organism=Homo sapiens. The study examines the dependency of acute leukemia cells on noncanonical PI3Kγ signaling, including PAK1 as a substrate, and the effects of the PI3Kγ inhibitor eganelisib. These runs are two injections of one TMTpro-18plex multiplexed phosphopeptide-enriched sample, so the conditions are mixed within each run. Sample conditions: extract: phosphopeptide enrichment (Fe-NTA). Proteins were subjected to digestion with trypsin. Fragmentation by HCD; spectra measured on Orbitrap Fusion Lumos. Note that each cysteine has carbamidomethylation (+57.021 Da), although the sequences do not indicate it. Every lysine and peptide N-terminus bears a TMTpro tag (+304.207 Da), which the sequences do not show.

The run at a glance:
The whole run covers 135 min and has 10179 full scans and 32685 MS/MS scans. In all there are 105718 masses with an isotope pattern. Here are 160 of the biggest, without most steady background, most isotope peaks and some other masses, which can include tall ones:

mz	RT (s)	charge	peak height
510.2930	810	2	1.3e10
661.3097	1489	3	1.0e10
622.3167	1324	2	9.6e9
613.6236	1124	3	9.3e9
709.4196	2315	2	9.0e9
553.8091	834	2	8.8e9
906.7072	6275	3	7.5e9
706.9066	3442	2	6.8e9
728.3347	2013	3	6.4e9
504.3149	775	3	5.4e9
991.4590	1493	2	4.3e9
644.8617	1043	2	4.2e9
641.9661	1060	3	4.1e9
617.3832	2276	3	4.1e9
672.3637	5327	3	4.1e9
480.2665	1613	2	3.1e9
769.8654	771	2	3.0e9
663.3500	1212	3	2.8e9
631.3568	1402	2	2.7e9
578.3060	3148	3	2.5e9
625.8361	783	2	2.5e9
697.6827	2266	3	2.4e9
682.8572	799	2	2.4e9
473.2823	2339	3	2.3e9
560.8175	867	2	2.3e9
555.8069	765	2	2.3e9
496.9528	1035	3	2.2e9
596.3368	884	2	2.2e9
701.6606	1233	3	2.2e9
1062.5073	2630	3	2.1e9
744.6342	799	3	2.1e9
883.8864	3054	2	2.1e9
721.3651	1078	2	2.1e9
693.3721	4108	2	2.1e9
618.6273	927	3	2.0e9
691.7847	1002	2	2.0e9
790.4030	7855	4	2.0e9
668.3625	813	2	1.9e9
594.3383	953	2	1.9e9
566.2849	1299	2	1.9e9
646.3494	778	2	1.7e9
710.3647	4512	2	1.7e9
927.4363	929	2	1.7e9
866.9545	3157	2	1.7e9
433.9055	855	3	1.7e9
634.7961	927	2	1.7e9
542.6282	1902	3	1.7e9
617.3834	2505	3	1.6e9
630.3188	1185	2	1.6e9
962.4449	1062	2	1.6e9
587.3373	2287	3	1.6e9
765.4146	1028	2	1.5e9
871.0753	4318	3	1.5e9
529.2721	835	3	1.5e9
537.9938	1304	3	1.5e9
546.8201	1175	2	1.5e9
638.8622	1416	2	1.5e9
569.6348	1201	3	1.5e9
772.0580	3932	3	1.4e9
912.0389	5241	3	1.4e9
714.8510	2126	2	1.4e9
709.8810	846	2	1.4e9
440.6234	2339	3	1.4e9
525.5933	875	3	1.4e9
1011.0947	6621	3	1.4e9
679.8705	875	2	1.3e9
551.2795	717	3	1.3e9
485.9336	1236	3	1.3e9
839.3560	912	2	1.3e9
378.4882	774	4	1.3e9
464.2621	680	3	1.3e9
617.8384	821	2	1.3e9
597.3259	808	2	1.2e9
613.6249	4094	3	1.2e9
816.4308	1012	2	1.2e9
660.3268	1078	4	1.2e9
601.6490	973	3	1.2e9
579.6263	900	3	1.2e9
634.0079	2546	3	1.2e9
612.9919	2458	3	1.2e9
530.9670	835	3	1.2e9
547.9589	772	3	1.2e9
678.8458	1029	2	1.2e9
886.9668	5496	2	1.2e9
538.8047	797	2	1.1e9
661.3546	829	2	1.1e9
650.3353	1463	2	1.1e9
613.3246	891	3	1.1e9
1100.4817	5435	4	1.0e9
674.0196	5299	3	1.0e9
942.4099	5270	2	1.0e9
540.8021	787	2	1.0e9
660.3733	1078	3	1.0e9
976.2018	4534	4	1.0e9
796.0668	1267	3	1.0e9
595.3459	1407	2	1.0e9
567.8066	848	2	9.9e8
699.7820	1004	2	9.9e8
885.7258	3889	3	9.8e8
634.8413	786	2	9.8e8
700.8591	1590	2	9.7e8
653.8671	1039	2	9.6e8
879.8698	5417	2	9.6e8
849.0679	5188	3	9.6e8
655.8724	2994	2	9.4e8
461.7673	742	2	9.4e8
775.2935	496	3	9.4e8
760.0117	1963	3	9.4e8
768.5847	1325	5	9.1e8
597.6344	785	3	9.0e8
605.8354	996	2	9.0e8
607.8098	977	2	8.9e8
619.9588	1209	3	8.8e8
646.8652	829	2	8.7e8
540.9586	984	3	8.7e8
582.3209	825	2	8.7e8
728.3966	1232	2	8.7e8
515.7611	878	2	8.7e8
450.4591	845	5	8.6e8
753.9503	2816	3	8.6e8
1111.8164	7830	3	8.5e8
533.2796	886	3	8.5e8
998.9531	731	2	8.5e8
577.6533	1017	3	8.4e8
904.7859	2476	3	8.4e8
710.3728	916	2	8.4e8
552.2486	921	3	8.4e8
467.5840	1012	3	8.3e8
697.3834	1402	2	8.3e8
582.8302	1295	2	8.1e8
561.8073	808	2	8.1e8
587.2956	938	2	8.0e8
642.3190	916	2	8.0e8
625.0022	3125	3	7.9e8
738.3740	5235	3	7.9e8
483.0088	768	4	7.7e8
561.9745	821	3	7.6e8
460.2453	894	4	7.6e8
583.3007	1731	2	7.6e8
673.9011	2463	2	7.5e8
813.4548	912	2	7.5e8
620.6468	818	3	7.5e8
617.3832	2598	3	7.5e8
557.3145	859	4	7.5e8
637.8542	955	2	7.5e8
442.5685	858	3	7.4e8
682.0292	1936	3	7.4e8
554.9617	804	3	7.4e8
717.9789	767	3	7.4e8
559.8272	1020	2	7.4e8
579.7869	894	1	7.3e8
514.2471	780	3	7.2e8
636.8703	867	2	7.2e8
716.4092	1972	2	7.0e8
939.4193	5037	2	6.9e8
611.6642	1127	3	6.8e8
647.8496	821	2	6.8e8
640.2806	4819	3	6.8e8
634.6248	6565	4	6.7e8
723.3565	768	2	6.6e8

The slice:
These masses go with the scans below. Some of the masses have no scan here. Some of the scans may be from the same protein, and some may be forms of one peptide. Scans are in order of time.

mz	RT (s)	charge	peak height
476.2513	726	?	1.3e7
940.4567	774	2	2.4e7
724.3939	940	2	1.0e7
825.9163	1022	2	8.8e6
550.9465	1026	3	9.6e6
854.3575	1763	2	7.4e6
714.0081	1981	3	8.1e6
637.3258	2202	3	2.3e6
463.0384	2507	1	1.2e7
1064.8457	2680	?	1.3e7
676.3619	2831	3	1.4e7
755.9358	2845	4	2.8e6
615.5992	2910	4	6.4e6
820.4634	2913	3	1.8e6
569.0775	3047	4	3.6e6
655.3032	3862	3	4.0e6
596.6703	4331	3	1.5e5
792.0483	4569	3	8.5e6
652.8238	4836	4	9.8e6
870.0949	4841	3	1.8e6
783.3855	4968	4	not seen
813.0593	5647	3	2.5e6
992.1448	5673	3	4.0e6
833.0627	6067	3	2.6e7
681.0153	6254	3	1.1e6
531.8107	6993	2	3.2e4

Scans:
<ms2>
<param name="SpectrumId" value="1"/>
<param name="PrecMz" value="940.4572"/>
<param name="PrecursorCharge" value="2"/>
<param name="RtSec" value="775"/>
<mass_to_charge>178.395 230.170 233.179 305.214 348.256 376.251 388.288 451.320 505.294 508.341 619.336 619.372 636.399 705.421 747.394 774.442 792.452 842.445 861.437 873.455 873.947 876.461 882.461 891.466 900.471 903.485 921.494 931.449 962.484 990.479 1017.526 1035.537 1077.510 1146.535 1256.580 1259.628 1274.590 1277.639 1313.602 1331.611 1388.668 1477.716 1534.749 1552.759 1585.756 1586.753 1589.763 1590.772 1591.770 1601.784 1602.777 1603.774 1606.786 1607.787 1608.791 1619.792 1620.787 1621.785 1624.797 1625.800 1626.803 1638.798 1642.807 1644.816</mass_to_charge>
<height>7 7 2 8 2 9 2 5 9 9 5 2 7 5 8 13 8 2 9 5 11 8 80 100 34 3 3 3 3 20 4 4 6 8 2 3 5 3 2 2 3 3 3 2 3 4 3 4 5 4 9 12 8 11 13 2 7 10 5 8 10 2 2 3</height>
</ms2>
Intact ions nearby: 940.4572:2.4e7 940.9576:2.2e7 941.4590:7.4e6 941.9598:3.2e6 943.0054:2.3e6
Hits:
- AENQNESS[Phospho]QGK (very strong)
Ions assigned:
* 451.320 = y1
* 508.341 = y2
* 636.399 = y3
* 376.251 = b1
* 505.294 = b2
* 619.336 = b3
* 747.394 = b4
* 861.437 = b5
* 990.479 = b6
* 1077.510 = b7
* 619.372 = y3-NH3
* 705.421 = y4-H3PO4
* 792.452 = y5-H3PO4
* 921.494 = y6-H3PO4
* 1035.537 = y7-H3PO4
* 1277.639 = y9-H3PO4
* 1146.535 = b8-H3PO4
* 1274.590 = b9-H3PO4
* 1331.611 = b10-H3PO4
* 348.256 = a1
* 962.484 = a6
* 891.466 = precursor-H3PO4^2
* 931.449 = precursor-H2O^2
* 305.214 = cleaved tag

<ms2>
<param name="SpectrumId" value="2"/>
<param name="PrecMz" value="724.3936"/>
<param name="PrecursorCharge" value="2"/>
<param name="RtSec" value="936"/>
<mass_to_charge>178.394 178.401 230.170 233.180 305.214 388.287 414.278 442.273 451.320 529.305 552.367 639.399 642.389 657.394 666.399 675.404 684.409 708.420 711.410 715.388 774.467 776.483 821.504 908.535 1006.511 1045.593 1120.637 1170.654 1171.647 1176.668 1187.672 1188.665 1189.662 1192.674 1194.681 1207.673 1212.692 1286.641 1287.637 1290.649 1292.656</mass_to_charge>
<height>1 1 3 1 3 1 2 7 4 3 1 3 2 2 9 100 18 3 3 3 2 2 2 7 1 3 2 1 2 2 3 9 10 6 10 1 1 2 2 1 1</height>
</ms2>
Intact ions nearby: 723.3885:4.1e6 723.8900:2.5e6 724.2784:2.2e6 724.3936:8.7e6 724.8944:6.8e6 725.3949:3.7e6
Hits:
- HSLS[Phospho]STK (very strong)
Ions assigned:
* 451.320 = y1
* 552.367 = y2
* 639.399 = y3
* 1006.511 = y6
* 442.273 = b1
* 529.305 = b2
* 642.389 = b3
* 708.420 = y4-H3PO4
* 821.504 = y5-H3PO4
* 908.535 = y6-H3PO4
* 711.410 = b4-H3PO4
* 414.278 = a1
* 675.404 = precursor-H3PO4^2
* 715.388 = precursor-H2O^2
* 305.214 = cleaved tag

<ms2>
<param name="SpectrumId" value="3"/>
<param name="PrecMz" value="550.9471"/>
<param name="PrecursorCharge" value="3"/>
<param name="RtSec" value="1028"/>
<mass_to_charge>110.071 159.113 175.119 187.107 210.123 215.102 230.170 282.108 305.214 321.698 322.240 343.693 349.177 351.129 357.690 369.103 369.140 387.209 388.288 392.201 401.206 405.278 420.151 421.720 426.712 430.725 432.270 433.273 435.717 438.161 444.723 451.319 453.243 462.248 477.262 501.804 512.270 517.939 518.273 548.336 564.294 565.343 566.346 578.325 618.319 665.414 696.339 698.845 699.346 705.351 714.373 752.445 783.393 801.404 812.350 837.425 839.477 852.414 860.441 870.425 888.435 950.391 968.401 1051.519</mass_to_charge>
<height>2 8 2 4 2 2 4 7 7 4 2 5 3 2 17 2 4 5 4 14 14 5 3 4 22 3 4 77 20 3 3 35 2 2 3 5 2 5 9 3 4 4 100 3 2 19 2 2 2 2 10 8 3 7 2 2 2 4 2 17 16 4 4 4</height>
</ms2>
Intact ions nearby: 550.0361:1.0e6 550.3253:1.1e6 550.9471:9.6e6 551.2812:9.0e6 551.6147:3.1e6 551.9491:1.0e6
Hits:
- QPS[Phospho]DSSVDK (very strong)
Ions assigned:
* 451.319 = y1
* 566.346 = y2
* 665.414 = y3
* 752.445 = y4
* 839.477 = y5
* 433.273 = b1
* 812.350 = b4
* 548.336 = y2-H2O
* 512.270 = y7-H3PO4^2
* 714.373 = b4-H3PO4
* 801.404 = b5-H3PO4
* 888.435 = b6-H3PO4
* 968.401 = b6-H2O
* 405.278 = a1
* 159.113 = internal SV-CO
* 187.107 = internal SV
* 215.102 = internal VD
* 305.214 = cleaved tag

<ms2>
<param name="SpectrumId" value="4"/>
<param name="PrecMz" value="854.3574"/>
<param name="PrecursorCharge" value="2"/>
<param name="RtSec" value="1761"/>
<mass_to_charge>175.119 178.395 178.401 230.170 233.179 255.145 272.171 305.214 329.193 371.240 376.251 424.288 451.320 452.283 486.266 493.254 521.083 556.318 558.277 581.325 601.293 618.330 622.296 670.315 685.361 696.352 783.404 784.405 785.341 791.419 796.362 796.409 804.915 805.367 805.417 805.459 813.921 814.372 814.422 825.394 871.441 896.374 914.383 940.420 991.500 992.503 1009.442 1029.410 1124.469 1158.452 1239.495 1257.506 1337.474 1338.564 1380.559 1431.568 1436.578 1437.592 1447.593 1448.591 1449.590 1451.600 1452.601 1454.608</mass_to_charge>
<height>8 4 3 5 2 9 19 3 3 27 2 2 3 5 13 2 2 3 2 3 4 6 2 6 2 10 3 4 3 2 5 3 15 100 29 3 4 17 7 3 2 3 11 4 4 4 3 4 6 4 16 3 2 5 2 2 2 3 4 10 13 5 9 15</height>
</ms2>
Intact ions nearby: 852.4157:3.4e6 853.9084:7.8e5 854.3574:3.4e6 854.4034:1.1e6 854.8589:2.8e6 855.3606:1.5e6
Hits:
- FEDEDS[Phospho]DDVPR (very strong)
Ions assigned:
* 175.119 = y1
* 272.171 = y2
* 371.240 = y3
* 486.266 = y4
* 601.293 = y5
* 452.283 = b1
* 581.325 = b2
* 696.352 = b3
* 825.394 = b4
* 940.420 = b5
* 1337.474 = b8
* 255.145 = y2-NH3
* 670.315 = y6-H3PO4
* 785.341 = y7-H3PO4
* 914.383 = y8-H3PO4
* 1029.410 = y9-H3PO4
* 1158.452 = y10-H3PO4
* 1009.442 = b6-H3PO4
* 1124.469 = b7-H3PO4
* 1239.495 = b8-H3PO4
* 1338.564 = b9-H3PO4
* 424.288 = a1
* 805.367 = precursor-H3PO4^2
* 305.214 = cleaved tag

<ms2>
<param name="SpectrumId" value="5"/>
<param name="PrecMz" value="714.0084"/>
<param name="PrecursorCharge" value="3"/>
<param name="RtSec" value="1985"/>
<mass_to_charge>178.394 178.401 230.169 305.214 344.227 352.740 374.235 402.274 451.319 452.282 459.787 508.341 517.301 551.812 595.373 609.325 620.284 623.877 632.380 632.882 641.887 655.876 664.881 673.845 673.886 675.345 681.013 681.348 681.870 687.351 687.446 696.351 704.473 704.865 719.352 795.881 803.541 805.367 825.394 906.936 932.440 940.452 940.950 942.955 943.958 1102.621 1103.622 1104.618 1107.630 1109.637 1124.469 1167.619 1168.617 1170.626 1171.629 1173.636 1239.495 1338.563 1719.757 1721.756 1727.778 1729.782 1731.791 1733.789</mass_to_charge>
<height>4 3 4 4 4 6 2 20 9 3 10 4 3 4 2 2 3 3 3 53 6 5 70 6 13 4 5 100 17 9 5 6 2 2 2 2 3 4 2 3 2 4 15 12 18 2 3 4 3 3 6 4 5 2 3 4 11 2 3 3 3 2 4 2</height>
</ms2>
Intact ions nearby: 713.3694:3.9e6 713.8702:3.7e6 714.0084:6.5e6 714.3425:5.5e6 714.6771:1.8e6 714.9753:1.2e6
Relative to scan 4, this peptide measures about 432.30 Da heavier. Recurring here: scan 4's b1, b3 and b4. Moved by the same mass: scan 4's y2 to 704.473 (y3 here), y3 to 803.541 (y4 here).
Hits:
- FEDEDS[Phospho]DDVPRK (very strong)
Ions assigned:
* 451.319 = y1
* 704.473 = y3
* 352.740 = y3^2
* 803.541 = y4
* 402.274 = y4^2
* 459.787 = y5^2
* 517.301 = y6^2
* 452.282 = b1
* 696.351 = b3
* 825.394 = b4
* 687.446 = y3-NH3
* 344.227 = y3-NH3^2
* 1102.621 = y7-H3PO4
* 551.812 = y7-H3PO4^2
* 609.325 = y8-H3PO4^2
* 673.845 = y9-H3PO4^2
* 795.881 = y11-H3PO4^2
* 1124.469 = b7-H3PO4
* 1239.495 = b8-H3PO4
* 1338.563 = b9-H3PO4
* 681.348 = precursor-H3PO4^3
* 305.214 = cleaved tag
* 1103.622 = y7-H3PO4 iso1

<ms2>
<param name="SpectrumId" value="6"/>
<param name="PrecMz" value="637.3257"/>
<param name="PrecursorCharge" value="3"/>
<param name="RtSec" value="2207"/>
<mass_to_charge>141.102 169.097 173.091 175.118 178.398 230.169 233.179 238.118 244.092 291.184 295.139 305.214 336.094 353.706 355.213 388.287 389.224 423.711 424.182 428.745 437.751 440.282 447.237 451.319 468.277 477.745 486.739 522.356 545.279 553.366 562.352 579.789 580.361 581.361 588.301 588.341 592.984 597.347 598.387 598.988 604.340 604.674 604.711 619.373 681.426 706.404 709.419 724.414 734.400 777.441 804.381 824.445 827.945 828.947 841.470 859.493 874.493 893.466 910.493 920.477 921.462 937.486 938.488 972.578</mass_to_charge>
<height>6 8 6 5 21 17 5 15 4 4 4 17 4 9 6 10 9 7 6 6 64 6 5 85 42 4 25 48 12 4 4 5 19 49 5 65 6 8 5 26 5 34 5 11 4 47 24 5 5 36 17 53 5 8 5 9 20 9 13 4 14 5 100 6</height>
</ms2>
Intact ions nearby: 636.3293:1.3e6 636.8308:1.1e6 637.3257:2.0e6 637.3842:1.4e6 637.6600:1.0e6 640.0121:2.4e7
Hits:
- YLQDNPAS[Phospho]GEK (very strong)
Ions assigned:
* 451.319 = y1
* 580.361 = y2
* 804.381 = y4
* 486.739 = y6^2
* 468.277 = b1
* 581.361 = b2
* 709.419 = b3
* 824.445 = b4
* 938.488 = b5
* 562.352 = y2-H2O
* 619.373 = y3-H2O
* 706.404 = y4-H3PO4
* 353.706 = y4-H3PO4^2
* 777.441 = y5-H3PO4
* 389.224 = y5-H3PO4^2
* 874.493 = y6-H3PO4
* 437.751 = y6-H3PO4^2
* 920.477 = b5-H2O
* 921.462 = b5-NH3
* 440.282 = a1
* 553.366 = a2
* 681.426 = a3
* 910.493 = a5
* 141.102 = internal PA-CO
* 169.097 = internal PA
* 244.092 = internal QD
* 336.094 = internal PAS[Phospho]
* 305.214 = cleaved tag

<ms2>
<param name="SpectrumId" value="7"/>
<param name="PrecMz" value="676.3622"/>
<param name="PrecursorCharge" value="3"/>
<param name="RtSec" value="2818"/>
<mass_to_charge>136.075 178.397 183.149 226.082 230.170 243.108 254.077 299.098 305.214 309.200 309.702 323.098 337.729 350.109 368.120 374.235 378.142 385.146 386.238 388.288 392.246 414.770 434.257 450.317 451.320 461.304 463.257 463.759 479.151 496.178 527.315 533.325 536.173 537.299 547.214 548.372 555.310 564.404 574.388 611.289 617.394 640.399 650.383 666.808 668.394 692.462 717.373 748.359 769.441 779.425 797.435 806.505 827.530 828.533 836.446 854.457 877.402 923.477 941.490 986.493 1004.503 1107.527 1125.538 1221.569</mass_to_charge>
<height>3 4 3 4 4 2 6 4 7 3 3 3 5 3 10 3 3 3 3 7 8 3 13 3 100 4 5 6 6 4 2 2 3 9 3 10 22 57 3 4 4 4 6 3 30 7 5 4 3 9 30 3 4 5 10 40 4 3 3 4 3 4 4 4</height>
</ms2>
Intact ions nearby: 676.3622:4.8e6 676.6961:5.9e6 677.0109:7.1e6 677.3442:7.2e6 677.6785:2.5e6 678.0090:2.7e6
Hits:
- EPGEQASVPLS[Phospho]PK (very strong)
Ions assigned:
* 451.320 = y1
* 548.372 = y2
* 463.257 = y5^2
* 434.257 = b1
* 717.373 = b4
* 617.394 = y3-H3PO4
* 309.200 = y3-H3PO4^2
* 827.530 = y5-H3PO4
* 378.142 = internal PLS[Phospho]
* 305.214 = cleaved tag
* 463.759 = y5^2 iso1

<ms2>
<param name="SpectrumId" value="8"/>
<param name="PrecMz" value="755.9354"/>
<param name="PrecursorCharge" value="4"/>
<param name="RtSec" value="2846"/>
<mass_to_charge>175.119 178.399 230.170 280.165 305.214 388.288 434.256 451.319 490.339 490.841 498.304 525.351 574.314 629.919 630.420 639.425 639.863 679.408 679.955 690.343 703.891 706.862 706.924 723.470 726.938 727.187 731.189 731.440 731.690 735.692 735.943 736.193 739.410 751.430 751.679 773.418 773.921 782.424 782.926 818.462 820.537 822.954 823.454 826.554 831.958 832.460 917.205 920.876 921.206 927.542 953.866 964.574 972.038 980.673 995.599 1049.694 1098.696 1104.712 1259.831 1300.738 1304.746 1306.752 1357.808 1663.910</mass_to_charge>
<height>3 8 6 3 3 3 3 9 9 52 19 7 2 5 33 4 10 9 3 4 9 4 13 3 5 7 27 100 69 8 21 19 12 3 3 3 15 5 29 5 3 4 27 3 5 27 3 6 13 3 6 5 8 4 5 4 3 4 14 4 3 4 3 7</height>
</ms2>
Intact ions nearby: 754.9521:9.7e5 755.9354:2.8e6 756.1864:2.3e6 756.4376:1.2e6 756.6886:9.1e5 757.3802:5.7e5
Hits:
- EKEPGEQASVPLS[Phospho]PKK (very strong)
Ions assigned:
* 451.319 = y1
* 980.673 = y3
* 490.841 = y3^2
* 1357.808 = y6
* 679.408 = y6^2
* 434.256 = b1
* 995.599 = b3
* 498.304 = b3^2
* 639.863 = b6^2
* 703.891 = b7^2
* 739.410 = b8^2
* 782.926 = b9^2
* 1663.910 = b10
* 832.460 = b10^2
* 1049.694 = y4-H3PO4
* 525.351 = y4-H3PO4^2
* 1259.831 = y6-H3PO4
* 630.420 = y6-H3PO4^2
* 679.955 = y7-H3PO4^2
* 723.470 = y8-H3PO4^2
* 964.574 = y13-H3PO4^2
* 773.921 = b9-H2O^2
* 823.454 = b10-H2O^2
* 972.038 = b13-H3PO4^2
* 731.440 = precursor-H3PO4^4
* 751.430 = precursor-H2O^4
* 751.679 = precursor-NH3^4
* 305.214 = cleaved tag
* 731.690 = precursor-H3PO4^4 iso1

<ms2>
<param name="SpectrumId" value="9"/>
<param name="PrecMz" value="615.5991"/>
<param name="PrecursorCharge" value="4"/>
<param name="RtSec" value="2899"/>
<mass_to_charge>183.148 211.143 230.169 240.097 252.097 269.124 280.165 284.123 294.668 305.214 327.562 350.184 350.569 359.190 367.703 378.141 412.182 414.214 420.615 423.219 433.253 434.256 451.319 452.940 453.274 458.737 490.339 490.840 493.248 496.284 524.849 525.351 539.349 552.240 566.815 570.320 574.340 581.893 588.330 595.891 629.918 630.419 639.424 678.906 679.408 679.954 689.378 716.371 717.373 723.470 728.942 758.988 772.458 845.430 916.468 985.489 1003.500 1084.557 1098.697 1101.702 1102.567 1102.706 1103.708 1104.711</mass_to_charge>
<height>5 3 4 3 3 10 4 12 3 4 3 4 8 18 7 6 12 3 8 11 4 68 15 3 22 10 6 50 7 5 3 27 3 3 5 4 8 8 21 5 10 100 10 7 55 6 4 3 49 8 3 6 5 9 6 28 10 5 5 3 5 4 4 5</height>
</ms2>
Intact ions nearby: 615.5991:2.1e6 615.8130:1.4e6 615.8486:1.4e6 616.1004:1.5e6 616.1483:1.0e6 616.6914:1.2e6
Relative to scan 7, the neutral mass is about 432.30 Da heavier. The peaks in common include that scan's b1, b4 and y1. Moved by the same mass, divided by the ion's charge: scan 7's y5^2 to 679.408 (y6^2 here).
Hits:
- EPGEQASVPLS[Phospho]PKK (very strong)
Ions assigned:
* 451.319 = y1
* 490.840 = y3^2
* 327.562 = y3^3
* 574.340 = y4^2
* 679.408 = y6^2
* 453.274 = y6^3
* 728.942 = y7^2
* 772.458 = y8^2
* 434.256 = b1
* 588.330 = b3
* 717.373 = b4
* 845.430 = b5
* 916.468 = b6
* 1003.500 = b7
* 1102.567 = b8
* 525.351 = y4-H3PO4^2
* 581.893 = y5-H3PO4^2
* 630.419 = y6-H3PO4^2
* 679.954 = y7-H3PO4^2
* 723.470 = y8-H3PO4^2
* 758.988 = y9-H3PO4^2
* 570.320 = b3-H2O
* 985.489 = b7-H2O
* 1084.557 = b8-H2O
* 689.378 = a4
* 183.148 = internal PL-CO
* 211.143 = internal PL
* 284.123 = internal PGE
* 378.141 = internal PLS[Phospho]
* 412.182 = internal PGEQ
* 305.214 = cleaved tag

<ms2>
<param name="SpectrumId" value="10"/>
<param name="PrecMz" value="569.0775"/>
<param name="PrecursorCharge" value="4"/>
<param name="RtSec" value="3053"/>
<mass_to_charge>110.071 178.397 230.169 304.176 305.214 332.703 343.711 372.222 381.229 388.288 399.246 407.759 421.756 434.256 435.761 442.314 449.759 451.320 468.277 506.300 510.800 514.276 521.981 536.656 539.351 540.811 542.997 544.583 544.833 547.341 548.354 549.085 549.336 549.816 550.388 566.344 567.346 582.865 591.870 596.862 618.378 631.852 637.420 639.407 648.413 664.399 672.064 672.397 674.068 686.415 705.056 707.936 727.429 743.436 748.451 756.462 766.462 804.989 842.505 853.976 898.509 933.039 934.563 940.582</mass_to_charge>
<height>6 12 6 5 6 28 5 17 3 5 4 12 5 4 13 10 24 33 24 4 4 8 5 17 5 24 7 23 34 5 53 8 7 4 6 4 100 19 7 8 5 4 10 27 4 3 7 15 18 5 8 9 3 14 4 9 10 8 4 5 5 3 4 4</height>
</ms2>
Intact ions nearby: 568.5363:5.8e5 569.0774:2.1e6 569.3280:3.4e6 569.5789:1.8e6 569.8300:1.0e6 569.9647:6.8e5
Hits:
- YVPPHLS[Phospho]PDKK (very strong)
Ions assigned:
* 451.320 = y1
* 442.314 = y2^2
* 548.354 = y4^2
* 631.852 = y5^2
* 853.976 = y9^2
* 468.277 = b1
* 567.346 = b2
* 664.399 = b3
* 898.509 = b5
* 449.759 = b5^2
* 506.300 = b6^2
* 582.865 = y5-H3PO4^2
* 639.407 = y6-H3PO4^2
* 707.936 = y7-H3PO4^2
* 756.462 = y8-H3PO4^2
* 804.989 = y9-H3PO4^2
* 549.336 = b2-H2O
* 743.436 = b4-H2O
* 540.811 = b7-H3PO4^2
* 539.351 = a2
* 544.583 = precursor-H3PO4^4
* 110.071 = imm(H)
* 305.214 = cleaved tag
* 544.833 = precursor-H3PO4^4 iso1

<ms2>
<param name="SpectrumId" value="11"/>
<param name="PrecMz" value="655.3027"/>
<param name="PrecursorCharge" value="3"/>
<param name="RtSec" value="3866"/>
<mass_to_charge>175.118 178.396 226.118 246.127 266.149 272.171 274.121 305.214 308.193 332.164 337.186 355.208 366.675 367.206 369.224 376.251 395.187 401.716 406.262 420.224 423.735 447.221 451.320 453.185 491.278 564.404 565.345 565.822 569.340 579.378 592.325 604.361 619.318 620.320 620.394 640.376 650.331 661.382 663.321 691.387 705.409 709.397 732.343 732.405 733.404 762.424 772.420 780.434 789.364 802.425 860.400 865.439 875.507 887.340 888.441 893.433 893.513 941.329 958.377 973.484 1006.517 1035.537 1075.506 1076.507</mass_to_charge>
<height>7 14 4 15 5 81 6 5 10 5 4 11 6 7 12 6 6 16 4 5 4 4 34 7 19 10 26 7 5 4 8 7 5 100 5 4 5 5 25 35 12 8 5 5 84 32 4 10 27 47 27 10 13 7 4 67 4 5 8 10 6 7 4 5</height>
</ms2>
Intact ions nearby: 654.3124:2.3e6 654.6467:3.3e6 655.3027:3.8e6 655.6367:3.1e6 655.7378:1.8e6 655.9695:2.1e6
Hits:
- ADEICIAGS[Phospho]PLT[Phospho]PR (very strong)
Ions assigned:
* 175.118 = y1
* 272.171 = y2
* 453.185 = y3
* 663.321 = y5
* 332.164 = y5^2
* 887.340 = y7
* 958.377 = y8
* 376.251 = b1
* 491.278 = b2
* 620.320 = b3
* 733.404 = b4
* 893.433 = b5
* 1006.517 = b6
* 355.208 = y3-H3PO4
* 565.345 = y5-H3PO4
* 732.343 = y6-H3PO4
* 366.675 = y6-H3PO4^2
* 789.364 = y7-H3PO4
* 395.187 = y7-H3PO4^2
* 860.400 = y8-H3PO4
* 973.484 = y9-H3PO4
* 592.325 = a3
* 705.409 = a4
* 865.439 = a5
* 246.127 = internal IC-CO
* 274.121 = internal IC
* 305.214 = cleaved tag

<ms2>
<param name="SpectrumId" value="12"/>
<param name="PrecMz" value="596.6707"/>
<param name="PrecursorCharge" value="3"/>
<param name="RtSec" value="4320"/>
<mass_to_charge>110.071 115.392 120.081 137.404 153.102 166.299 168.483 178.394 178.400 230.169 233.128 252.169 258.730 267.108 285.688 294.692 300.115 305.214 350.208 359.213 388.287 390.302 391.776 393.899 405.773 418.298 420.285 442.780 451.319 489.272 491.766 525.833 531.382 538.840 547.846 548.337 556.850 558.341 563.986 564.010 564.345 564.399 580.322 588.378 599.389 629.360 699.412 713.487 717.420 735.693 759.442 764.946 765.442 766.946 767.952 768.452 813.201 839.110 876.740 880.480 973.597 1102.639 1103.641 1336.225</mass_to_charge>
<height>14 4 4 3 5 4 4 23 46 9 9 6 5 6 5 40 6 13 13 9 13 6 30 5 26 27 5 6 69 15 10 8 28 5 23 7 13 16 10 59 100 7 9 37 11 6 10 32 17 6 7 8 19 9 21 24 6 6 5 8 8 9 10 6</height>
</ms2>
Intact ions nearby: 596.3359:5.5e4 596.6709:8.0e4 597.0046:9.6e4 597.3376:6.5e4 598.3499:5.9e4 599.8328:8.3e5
Hits:
- LILS[Phospho]PYEHK (very strong)
Ions assigned:
* 451.319 = y1
* 588.378 = y2
* 294.692 = y2^2
* 717.420 = y3
* 359.213 = y3^2
* 880.480 = y4
* 489.272 = y5^2
* 418.298 = b1
* 531.382 = b2
* 699.412 = y3-H2O
* 350.208 = y3-H2O^2
* 580.322 = y7-H3PO4^2
* 713.487 = b4-H3PO4
* 973.597 = b6-H3PO4
* 1102.639 = b7-H3PO4
* 390.302 = a1
* 564.010 = precursor-H3PO4^3
* 267.108 = internal EH
* 110.071 = imm(H)
* 305.214 = cleaved tag
* 564.345 = precursor-H3PO4^3 iso1
* 1103.641 = b7-H3PO4 iso1

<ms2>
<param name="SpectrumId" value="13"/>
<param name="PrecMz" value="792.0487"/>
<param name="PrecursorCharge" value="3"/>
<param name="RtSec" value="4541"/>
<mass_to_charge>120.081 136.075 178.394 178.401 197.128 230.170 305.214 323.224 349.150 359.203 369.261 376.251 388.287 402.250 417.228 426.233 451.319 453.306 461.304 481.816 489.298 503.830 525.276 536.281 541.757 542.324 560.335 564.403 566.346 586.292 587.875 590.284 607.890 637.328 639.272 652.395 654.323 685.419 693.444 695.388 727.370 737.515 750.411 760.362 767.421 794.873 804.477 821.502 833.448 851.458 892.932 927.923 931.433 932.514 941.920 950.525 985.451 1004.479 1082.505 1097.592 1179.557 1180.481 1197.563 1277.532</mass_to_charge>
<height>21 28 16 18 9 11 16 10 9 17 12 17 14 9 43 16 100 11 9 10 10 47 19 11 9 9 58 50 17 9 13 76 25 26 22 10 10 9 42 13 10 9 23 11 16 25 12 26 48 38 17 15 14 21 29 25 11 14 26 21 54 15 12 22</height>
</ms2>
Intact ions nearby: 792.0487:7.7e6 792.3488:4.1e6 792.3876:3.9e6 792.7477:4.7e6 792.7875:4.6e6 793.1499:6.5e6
Hits:
- ACTLTVFPPEETTPS[Phospho]PSR (strong)
- ACTLTVFPPEETT[Phospho]PSPSR (very weak)
These differ only in where the modification sits.
Ions assigned for the first candidate:
* 359.203 = y3
* 1180.481 = y10
* 1277.532 = y11
* 639.272 = y11^2
* 376.251 = b1
* 536.281 = b2
* 637.328 = b3
* 750.411 = b4
* 851.458 = b5
* 950.525 = b6
* 1097.592 = b7
* 525.276 = y5-H3PO4
* 727.370 = y7-H3PO4
* 985.451 = y9-H3PO4
* 1082.505 = y10-H3PO4
* 541.757 = y10-H3PO4^2
* 1179.557 = y11-H3PO4
* 590.284 = y11-H3PO4^2
* 833.448 = b5-H2O
* 932.514 = b6-H2O
* 120.081 = imm(F)
* 305.214 = cleaved tag

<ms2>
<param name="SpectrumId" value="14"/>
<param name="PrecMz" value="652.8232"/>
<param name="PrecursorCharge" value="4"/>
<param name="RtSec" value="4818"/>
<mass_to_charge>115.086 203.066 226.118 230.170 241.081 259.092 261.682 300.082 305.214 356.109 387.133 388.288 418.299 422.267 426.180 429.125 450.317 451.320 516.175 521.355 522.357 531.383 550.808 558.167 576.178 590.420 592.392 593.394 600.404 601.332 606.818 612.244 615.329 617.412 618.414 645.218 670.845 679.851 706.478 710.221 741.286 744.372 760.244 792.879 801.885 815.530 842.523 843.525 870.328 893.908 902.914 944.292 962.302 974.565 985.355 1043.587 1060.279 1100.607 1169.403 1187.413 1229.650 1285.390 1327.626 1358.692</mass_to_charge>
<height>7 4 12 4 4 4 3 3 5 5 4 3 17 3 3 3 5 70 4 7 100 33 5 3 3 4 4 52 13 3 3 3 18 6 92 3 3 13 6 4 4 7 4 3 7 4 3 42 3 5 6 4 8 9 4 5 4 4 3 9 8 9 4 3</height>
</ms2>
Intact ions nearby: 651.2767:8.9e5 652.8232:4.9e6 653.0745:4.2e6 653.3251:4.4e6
Hits:
- LLSPQMS[Phospho]GEEEDSDLAAK (very strong)
Ions assigned:
* 451.320 = y1
* 522.357 = y2
* 261.682 = y2^2
* 593.394 = y3
* 706.478 = y4
* 418.299 = b1
* 531.383 = b2
* 618.414 = b3
* 843.525 = b5
* 974.565 = b6
* 1327.626 = b9
* 600.404 = b3-H2O
* 1043.587 = b7-H3PO4
* 1100.607 = b8-H3PO4
* 1229.650 = b9-H3PO4
* 1358.692 = b10-H3PO4
* 590.420 = a3
* 815.530 = a5
* 203.066 = internal DS
* 226.118 = internal PQ
* 241.081 = internal EE-H2O
* 259.092 = internal EE
* 710.221 = internal PQMS[Phospho]GE
* 305.214 = cleaved tag

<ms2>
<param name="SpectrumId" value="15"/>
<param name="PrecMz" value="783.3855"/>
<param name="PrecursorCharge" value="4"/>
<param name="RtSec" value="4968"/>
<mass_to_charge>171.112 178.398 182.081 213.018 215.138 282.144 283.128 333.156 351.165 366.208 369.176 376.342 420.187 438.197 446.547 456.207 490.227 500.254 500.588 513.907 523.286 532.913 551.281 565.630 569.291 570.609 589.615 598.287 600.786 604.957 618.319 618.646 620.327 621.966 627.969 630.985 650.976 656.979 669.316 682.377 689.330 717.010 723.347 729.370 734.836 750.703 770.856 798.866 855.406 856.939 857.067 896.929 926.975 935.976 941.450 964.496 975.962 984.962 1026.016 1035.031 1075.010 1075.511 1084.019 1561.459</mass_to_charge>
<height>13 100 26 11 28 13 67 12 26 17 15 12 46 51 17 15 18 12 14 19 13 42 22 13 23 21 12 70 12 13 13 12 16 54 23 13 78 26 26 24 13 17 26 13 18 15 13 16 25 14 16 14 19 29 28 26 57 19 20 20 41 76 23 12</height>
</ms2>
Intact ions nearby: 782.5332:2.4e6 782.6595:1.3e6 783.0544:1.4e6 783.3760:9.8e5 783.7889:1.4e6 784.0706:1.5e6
Hits:
- RSNS[Phospho]SGNLHMAGLTASPTPPSSSIITY (moderate)
- RS[Phospho]NSSGNLHMAGLTASPTPPSSSIITY (very weak)
- RSNSS[Phospho]GNLHMAGLTASPTPPSSSIITY (very weak)
These differ only in where the modification sits.
Ions assigned for the first candidate:
* 182.081 = y1
* 283.128 = y2
* 964.496 = y9
* 600.786 = b8^2
* 669.316 = b9^2
* 446.547 = b9^3
* 734.836 = b10^2
* 490.227 = b10^3
* 513.907 = b11^3
* 798.866 = b12^2
* 532.913 = b12^3
* 855.406 = b13^2
* 570.609 = b13^3
* 941.450 = b15^2
* 627.969 = b15^3
* 984.962 = b16^2
* 656.979 = b16^3
* 689.330 = b17^3
* 1084.019 = b18^2
* 366.208 = b4-H3PO4^2
* 620.327 = b9-H3PO4^2
* 856.939 = b14-H3PO4^2
* 896.929 = b14-H2O^2
* 935.976 = b16-H3PO4^2
* 975.962 = b16-H2O^2
* 1035.031 = b18-H3PO4^2
* 1075.010 = b18-H2O^2
* 1075.511 = b18-NH3^2
* 171.112 = internal GL
* 215.138 = internal LT
* 282.144 = internal PPS
* 369.176 = internal PPSS
* 456.207 = internal PPSSS
* 569.291 = internal PPSSSI

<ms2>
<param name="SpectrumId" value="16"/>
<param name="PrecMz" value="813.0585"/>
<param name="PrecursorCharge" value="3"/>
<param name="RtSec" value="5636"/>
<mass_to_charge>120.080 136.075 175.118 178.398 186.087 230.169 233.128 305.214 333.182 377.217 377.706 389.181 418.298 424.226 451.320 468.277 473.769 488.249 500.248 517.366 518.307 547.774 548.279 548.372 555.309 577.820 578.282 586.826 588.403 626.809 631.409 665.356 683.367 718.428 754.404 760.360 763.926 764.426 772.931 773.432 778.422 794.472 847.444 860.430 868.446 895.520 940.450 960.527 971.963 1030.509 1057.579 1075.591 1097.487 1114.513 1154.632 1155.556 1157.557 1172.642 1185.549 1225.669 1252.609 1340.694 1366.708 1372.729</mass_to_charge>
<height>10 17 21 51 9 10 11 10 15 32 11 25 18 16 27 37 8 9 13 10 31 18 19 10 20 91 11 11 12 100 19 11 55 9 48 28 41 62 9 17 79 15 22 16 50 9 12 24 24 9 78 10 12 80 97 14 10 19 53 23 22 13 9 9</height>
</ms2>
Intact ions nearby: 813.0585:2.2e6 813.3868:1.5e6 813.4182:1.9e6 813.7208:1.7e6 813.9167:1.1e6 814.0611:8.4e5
Hits:
- YSQANMDAPPLS[Phospho]PYPFVR (very strong)
Ions assigned:
* 175.118 = y1
* 518.307 = y4
* 778.422 = y6
* 1155.556 = y9
* 578.282 = y9^2
* 1252.609 = y10
* 626.809 = y10^2
* 468.277 = b1
* 555.309 = b2
* 683.367 = b3
* 754.404 = b4
* 868.446 = b5
* 1114.513 = b7
* 1185.549 = b8
* 847.444 = y7-H3PO4
* 424.226 = y7-H3PO4^2
* 960.527 = y8-H3PO4
* 1057.579 = y9-H3PO4
* 1154.632 = y10-H3PO4
* 577.820 = y10-H3PO4^2
* 1225.669 = y11-H3PO4
* 1340.694 = y12-H3PO4
* 665.356 = b3-H2O
* 1097.487 = b7-NH3
* 1157.557 = a8
* 186.087 = internal AN
* 120.080 = imm(F)
* 136.075 = imm(Y)
* 305.214 = cleaved tag

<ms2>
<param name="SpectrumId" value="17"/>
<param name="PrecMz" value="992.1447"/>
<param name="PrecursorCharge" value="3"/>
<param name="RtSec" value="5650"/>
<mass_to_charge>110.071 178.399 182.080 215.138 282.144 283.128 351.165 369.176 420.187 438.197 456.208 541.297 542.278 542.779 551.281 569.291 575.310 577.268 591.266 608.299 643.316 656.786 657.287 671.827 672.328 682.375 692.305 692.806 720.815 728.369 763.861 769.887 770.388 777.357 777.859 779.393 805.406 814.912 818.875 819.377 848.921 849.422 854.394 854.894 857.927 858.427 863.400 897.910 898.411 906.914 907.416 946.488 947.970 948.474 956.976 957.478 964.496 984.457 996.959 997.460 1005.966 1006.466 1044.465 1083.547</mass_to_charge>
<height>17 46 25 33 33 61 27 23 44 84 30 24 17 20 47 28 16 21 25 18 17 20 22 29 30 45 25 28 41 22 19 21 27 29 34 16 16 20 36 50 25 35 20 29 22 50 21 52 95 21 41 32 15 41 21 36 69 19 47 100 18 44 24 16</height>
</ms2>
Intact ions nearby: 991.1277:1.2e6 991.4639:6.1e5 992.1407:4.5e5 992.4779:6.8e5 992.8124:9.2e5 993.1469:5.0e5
Hits:
- S[Phospho]NSSGNLHMAGLTASPTPPSSSIITY (weak)
- SNS[Phospho]SGNLHMAGLTASPTPPSSSIITY (weak)
- SNSS[Phospho]GNLHMAGLTASPTPPSSSIITY (very weak)
These differ only in where the modification sits.
Ions assigned for the first candidate:
* 182.080 = y1
* 283.128 = y2
* 770.388 = y7
* 964.496 = y9
* 1044.465 = b7
* 591.266 = b8^2
* 656.786 = b9^2
* 692.305 = b10^2
* 720.815 = b11^2
* 777.357 = b12^2
* 863.400 = b14^2
* 906.914 = b15^2
* 1005.966 = b17^2
* 575.310 = b3-H3PO4
* 946.488 = b7-H3PO4
* 1083.547 = b8-H3PO4
* 542.278 = b8-H3PO4^2
* 643.316 = b10-H3PO4^2
* 671.827 = b11-H3PO4^2
* 728.369 = b12-H3PO4^2
* 818.875 = b13-H2O^2
* 854.394 = b14-H2O^2
* 857.927 = b15-H3PO4^2
* 897.910 = b15-H2O^2
* 956.976 = b17-H3PO4^2
* 996.959 = b17-H2O^2
* 997.460 = b17-NH3^2
* 215.138 = internal LT
* 282.144 = internal PPS
* 369.176 = internal PPSS
* 456.208 = internal PPSSS
* 569.291 = internal PPSSSI
* 110.071 = imm(H)
* 542.779 = b8-H3PO4^2 iso1
* 657.287 = b9^2 iso1
* 672.328 = b11-H3PO4^2 iso1
* 692.806 = b10^2 iso1
* 777.859 = b12^2 iso1
* 819.377 = b13-H2O^2 iso1
* 854.894 = b14-H2O^2 iso1
* 898.411 = b15-H2O^2 iso1
* 907.416 = b15^2 iso1
* 957.478 = b17-H3PO4^2 iso1

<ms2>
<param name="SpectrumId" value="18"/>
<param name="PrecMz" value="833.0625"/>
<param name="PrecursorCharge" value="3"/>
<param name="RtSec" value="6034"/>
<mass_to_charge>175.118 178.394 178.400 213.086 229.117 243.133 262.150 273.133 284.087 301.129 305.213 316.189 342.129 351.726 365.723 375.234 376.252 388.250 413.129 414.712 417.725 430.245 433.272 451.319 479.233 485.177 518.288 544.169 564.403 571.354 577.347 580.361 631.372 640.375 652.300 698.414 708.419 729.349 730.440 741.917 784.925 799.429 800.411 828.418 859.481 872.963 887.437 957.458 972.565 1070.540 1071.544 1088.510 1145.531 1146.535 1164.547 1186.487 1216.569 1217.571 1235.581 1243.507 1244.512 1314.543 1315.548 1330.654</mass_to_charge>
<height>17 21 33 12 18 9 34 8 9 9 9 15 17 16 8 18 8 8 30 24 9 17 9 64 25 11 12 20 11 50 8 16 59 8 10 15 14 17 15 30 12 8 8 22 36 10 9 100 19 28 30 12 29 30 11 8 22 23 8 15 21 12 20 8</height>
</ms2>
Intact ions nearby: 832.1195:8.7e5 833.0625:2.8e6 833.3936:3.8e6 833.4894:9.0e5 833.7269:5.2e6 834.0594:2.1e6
Hits:
- SGS[Phospho]IVELIAGGGSSCS[Phospho]PVLSR (weak)
- S[Phospho]GSIVELIAGGGSSCS[Phospho]PVLSR (weak)
These differ only in where the modification sits.
Ions assigned for the first candidate:
* 175.118 = y1
* 262.150 = y2
* 375.234 = y3
* 571.354 = y5
* 1186.487 = y11
* 1243.507 = y12
* 1314.543 = y13
* 729.349 = b4
* 828.418 = b5
* 957.458 = b6
* 1070.540 = b7
* 640.375 = y6-H3PO4
* 887.437 = y8-H3PO4
* 1088.510 = y11-H3PO4
* 1145.531 = y12-H3PO4
* 1216.569 = y13-H3PO4
* 518.288 = b3-H3PO4
* 631.372 = b4-H3PO4
* 730.440 = b5-H3PO4
* 859.481 = b6-H3PO4
* 972.565 = b7-H3PO4
* 229.117 = internal VE
* 243.133 = internal EL
* 305.213 = cleaved tag
* 1071.544 = b7 iso1
* 1146.535 = y12-H3PO4 iso1
* 1217.571 = y13-H3PO4 iso1
* 1244.512 = y12 iso1

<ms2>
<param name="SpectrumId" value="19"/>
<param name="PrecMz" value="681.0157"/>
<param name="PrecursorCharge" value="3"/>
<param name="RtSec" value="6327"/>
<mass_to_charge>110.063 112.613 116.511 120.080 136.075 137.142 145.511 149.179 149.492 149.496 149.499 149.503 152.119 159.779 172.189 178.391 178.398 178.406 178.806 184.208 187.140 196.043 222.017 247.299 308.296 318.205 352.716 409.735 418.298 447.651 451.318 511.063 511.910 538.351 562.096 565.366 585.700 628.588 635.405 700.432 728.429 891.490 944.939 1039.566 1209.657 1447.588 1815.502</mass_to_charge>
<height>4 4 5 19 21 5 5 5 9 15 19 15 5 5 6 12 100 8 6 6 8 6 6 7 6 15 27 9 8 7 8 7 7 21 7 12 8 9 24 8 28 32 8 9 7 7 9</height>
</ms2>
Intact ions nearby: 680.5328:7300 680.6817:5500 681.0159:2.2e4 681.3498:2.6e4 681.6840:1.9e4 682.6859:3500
Hits:
- IFYYFSNS[Phospho]PSK (strong)
- IFYYFS[Phospho]NSPSK (very weak)
These differ only in where the modification sits.
Ions assigned for the first candidate:
* 451.318 = y1
* 538.351 = y2
* 635.405 = y3
* 318.205 = y3^2
* 418.298 = b1
* 565.366 = b2
* 728.429 = b3
* 891.490 = b4
* 352.716 = y4-H3PO4^2
* 409.735 = y5-H3PO4^2
* 700.432 = a3
* 120.080 = imm(F)
* 136.075 = imm(Y)

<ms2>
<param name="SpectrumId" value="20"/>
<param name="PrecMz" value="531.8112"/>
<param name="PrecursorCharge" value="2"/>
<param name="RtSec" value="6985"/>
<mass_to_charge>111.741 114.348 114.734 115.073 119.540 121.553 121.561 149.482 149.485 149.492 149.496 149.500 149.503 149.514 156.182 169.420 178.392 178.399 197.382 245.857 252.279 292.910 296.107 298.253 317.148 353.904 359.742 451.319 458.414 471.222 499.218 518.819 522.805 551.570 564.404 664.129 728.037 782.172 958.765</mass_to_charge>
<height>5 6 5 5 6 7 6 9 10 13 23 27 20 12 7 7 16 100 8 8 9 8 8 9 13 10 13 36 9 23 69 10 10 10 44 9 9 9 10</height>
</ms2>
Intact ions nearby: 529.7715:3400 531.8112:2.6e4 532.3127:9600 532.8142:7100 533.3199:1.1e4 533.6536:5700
Hits: not identified

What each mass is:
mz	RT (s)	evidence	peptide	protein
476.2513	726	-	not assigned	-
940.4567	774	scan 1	AENQNESS[Phospho]QGK	TLK1
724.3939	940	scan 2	HSLS[Phospho]STK	HTT
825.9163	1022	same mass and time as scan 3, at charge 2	QPS[Phospho]DSSVDK	HTT
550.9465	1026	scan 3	QPS[Phospho]DSSVDK	HTT
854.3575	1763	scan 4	FEDEDS[Phospho]DDVPR	RBM25
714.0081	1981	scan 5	FEDEDS[Phospho]DDVPRK	RBM25
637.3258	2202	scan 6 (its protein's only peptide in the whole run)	YLQDNPAS[Phospho]GEK	CYP51A1 (rests on one peptide)
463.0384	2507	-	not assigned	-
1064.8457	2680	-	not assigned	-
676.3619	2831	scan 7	EPGEQASVPLS[Phospho]PK	HTT
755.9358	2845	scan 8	EKEPGEQASVPLS[Phospho]PKK	HTT
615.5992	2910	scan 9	EPGEQASVPLS[Phospho]PKK	HTT
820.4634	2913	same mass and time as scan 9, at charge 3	EPGEQASVPLS[Phospho]PKK	HTT
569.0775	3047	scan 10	YVPPHLS[Phospho]PDKK	PARG
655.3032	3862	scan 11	ADEICIAGS[Phospho]PLT[Phospho]PR	RBL2
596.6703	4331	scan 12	LILS[Phospho]PYEHK	CCDC66
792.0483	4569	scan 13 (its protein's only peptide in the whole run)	ACTLTVFPPEETTPS[Phospho]PSR (site uncertain)	KLHL13 (rests on one peptide)
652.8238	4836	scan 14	LLSPQMS[Phospho]GEEEDSDLAAK	HTT
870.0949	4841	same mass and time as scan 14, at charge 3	LLSPQMS[Phospho]GEEEDSDLAAK	HTT
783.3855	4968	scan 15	RSNS[Phospho]SGNLHMAGLTASPTPPSSSIITY (site uncertain)	TLK1
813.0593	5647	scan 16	YSQANMDAPPLS[Phospho]PYPFVR	RBL2
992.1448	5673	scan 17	S[Phospho]NSSGNLHMAGLTASPTPPSSSIITY (site uncertain)	TLK1
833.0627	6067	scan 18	SGS[Phospho]IVELIAGGGSSCS[Phospho]PVLSR (site uncertain)	HTT
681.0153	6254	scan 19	IFYYFSNS[Phospho]PSK (site uncertain)	RBL2
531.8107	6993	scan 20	not assigned	-

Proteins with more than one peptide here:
- Scans 1, 15 and 17: 3 peptides of Serine/threonine-protein kinase tousled-like 1 (TLK1, Q9UKI8). These scans cover residues 127-137 and 740-766 of its 766 residues.
- Scans 2, 3, 7, 8, 9, 14 and 18: 7 peptides of Huntingtin (HTT, P42858). These scans cover residues 417-437, 638-646, 1187-1202 and 1861-1885 of its 3142 residues.
- Scans 4 and 5: 2 peptides of RNA-binding protein 25 (RBM25, P49756). These scans cover residues 698-709 of its 843 residues.
- Scans 11, 16 and 19: 3 peptides of Retinoblastoma-like protein 2 (RBL2, Q08999). These scans cover residues 631-644, 1024-1041 and 1073-1083 of its 1139 residues.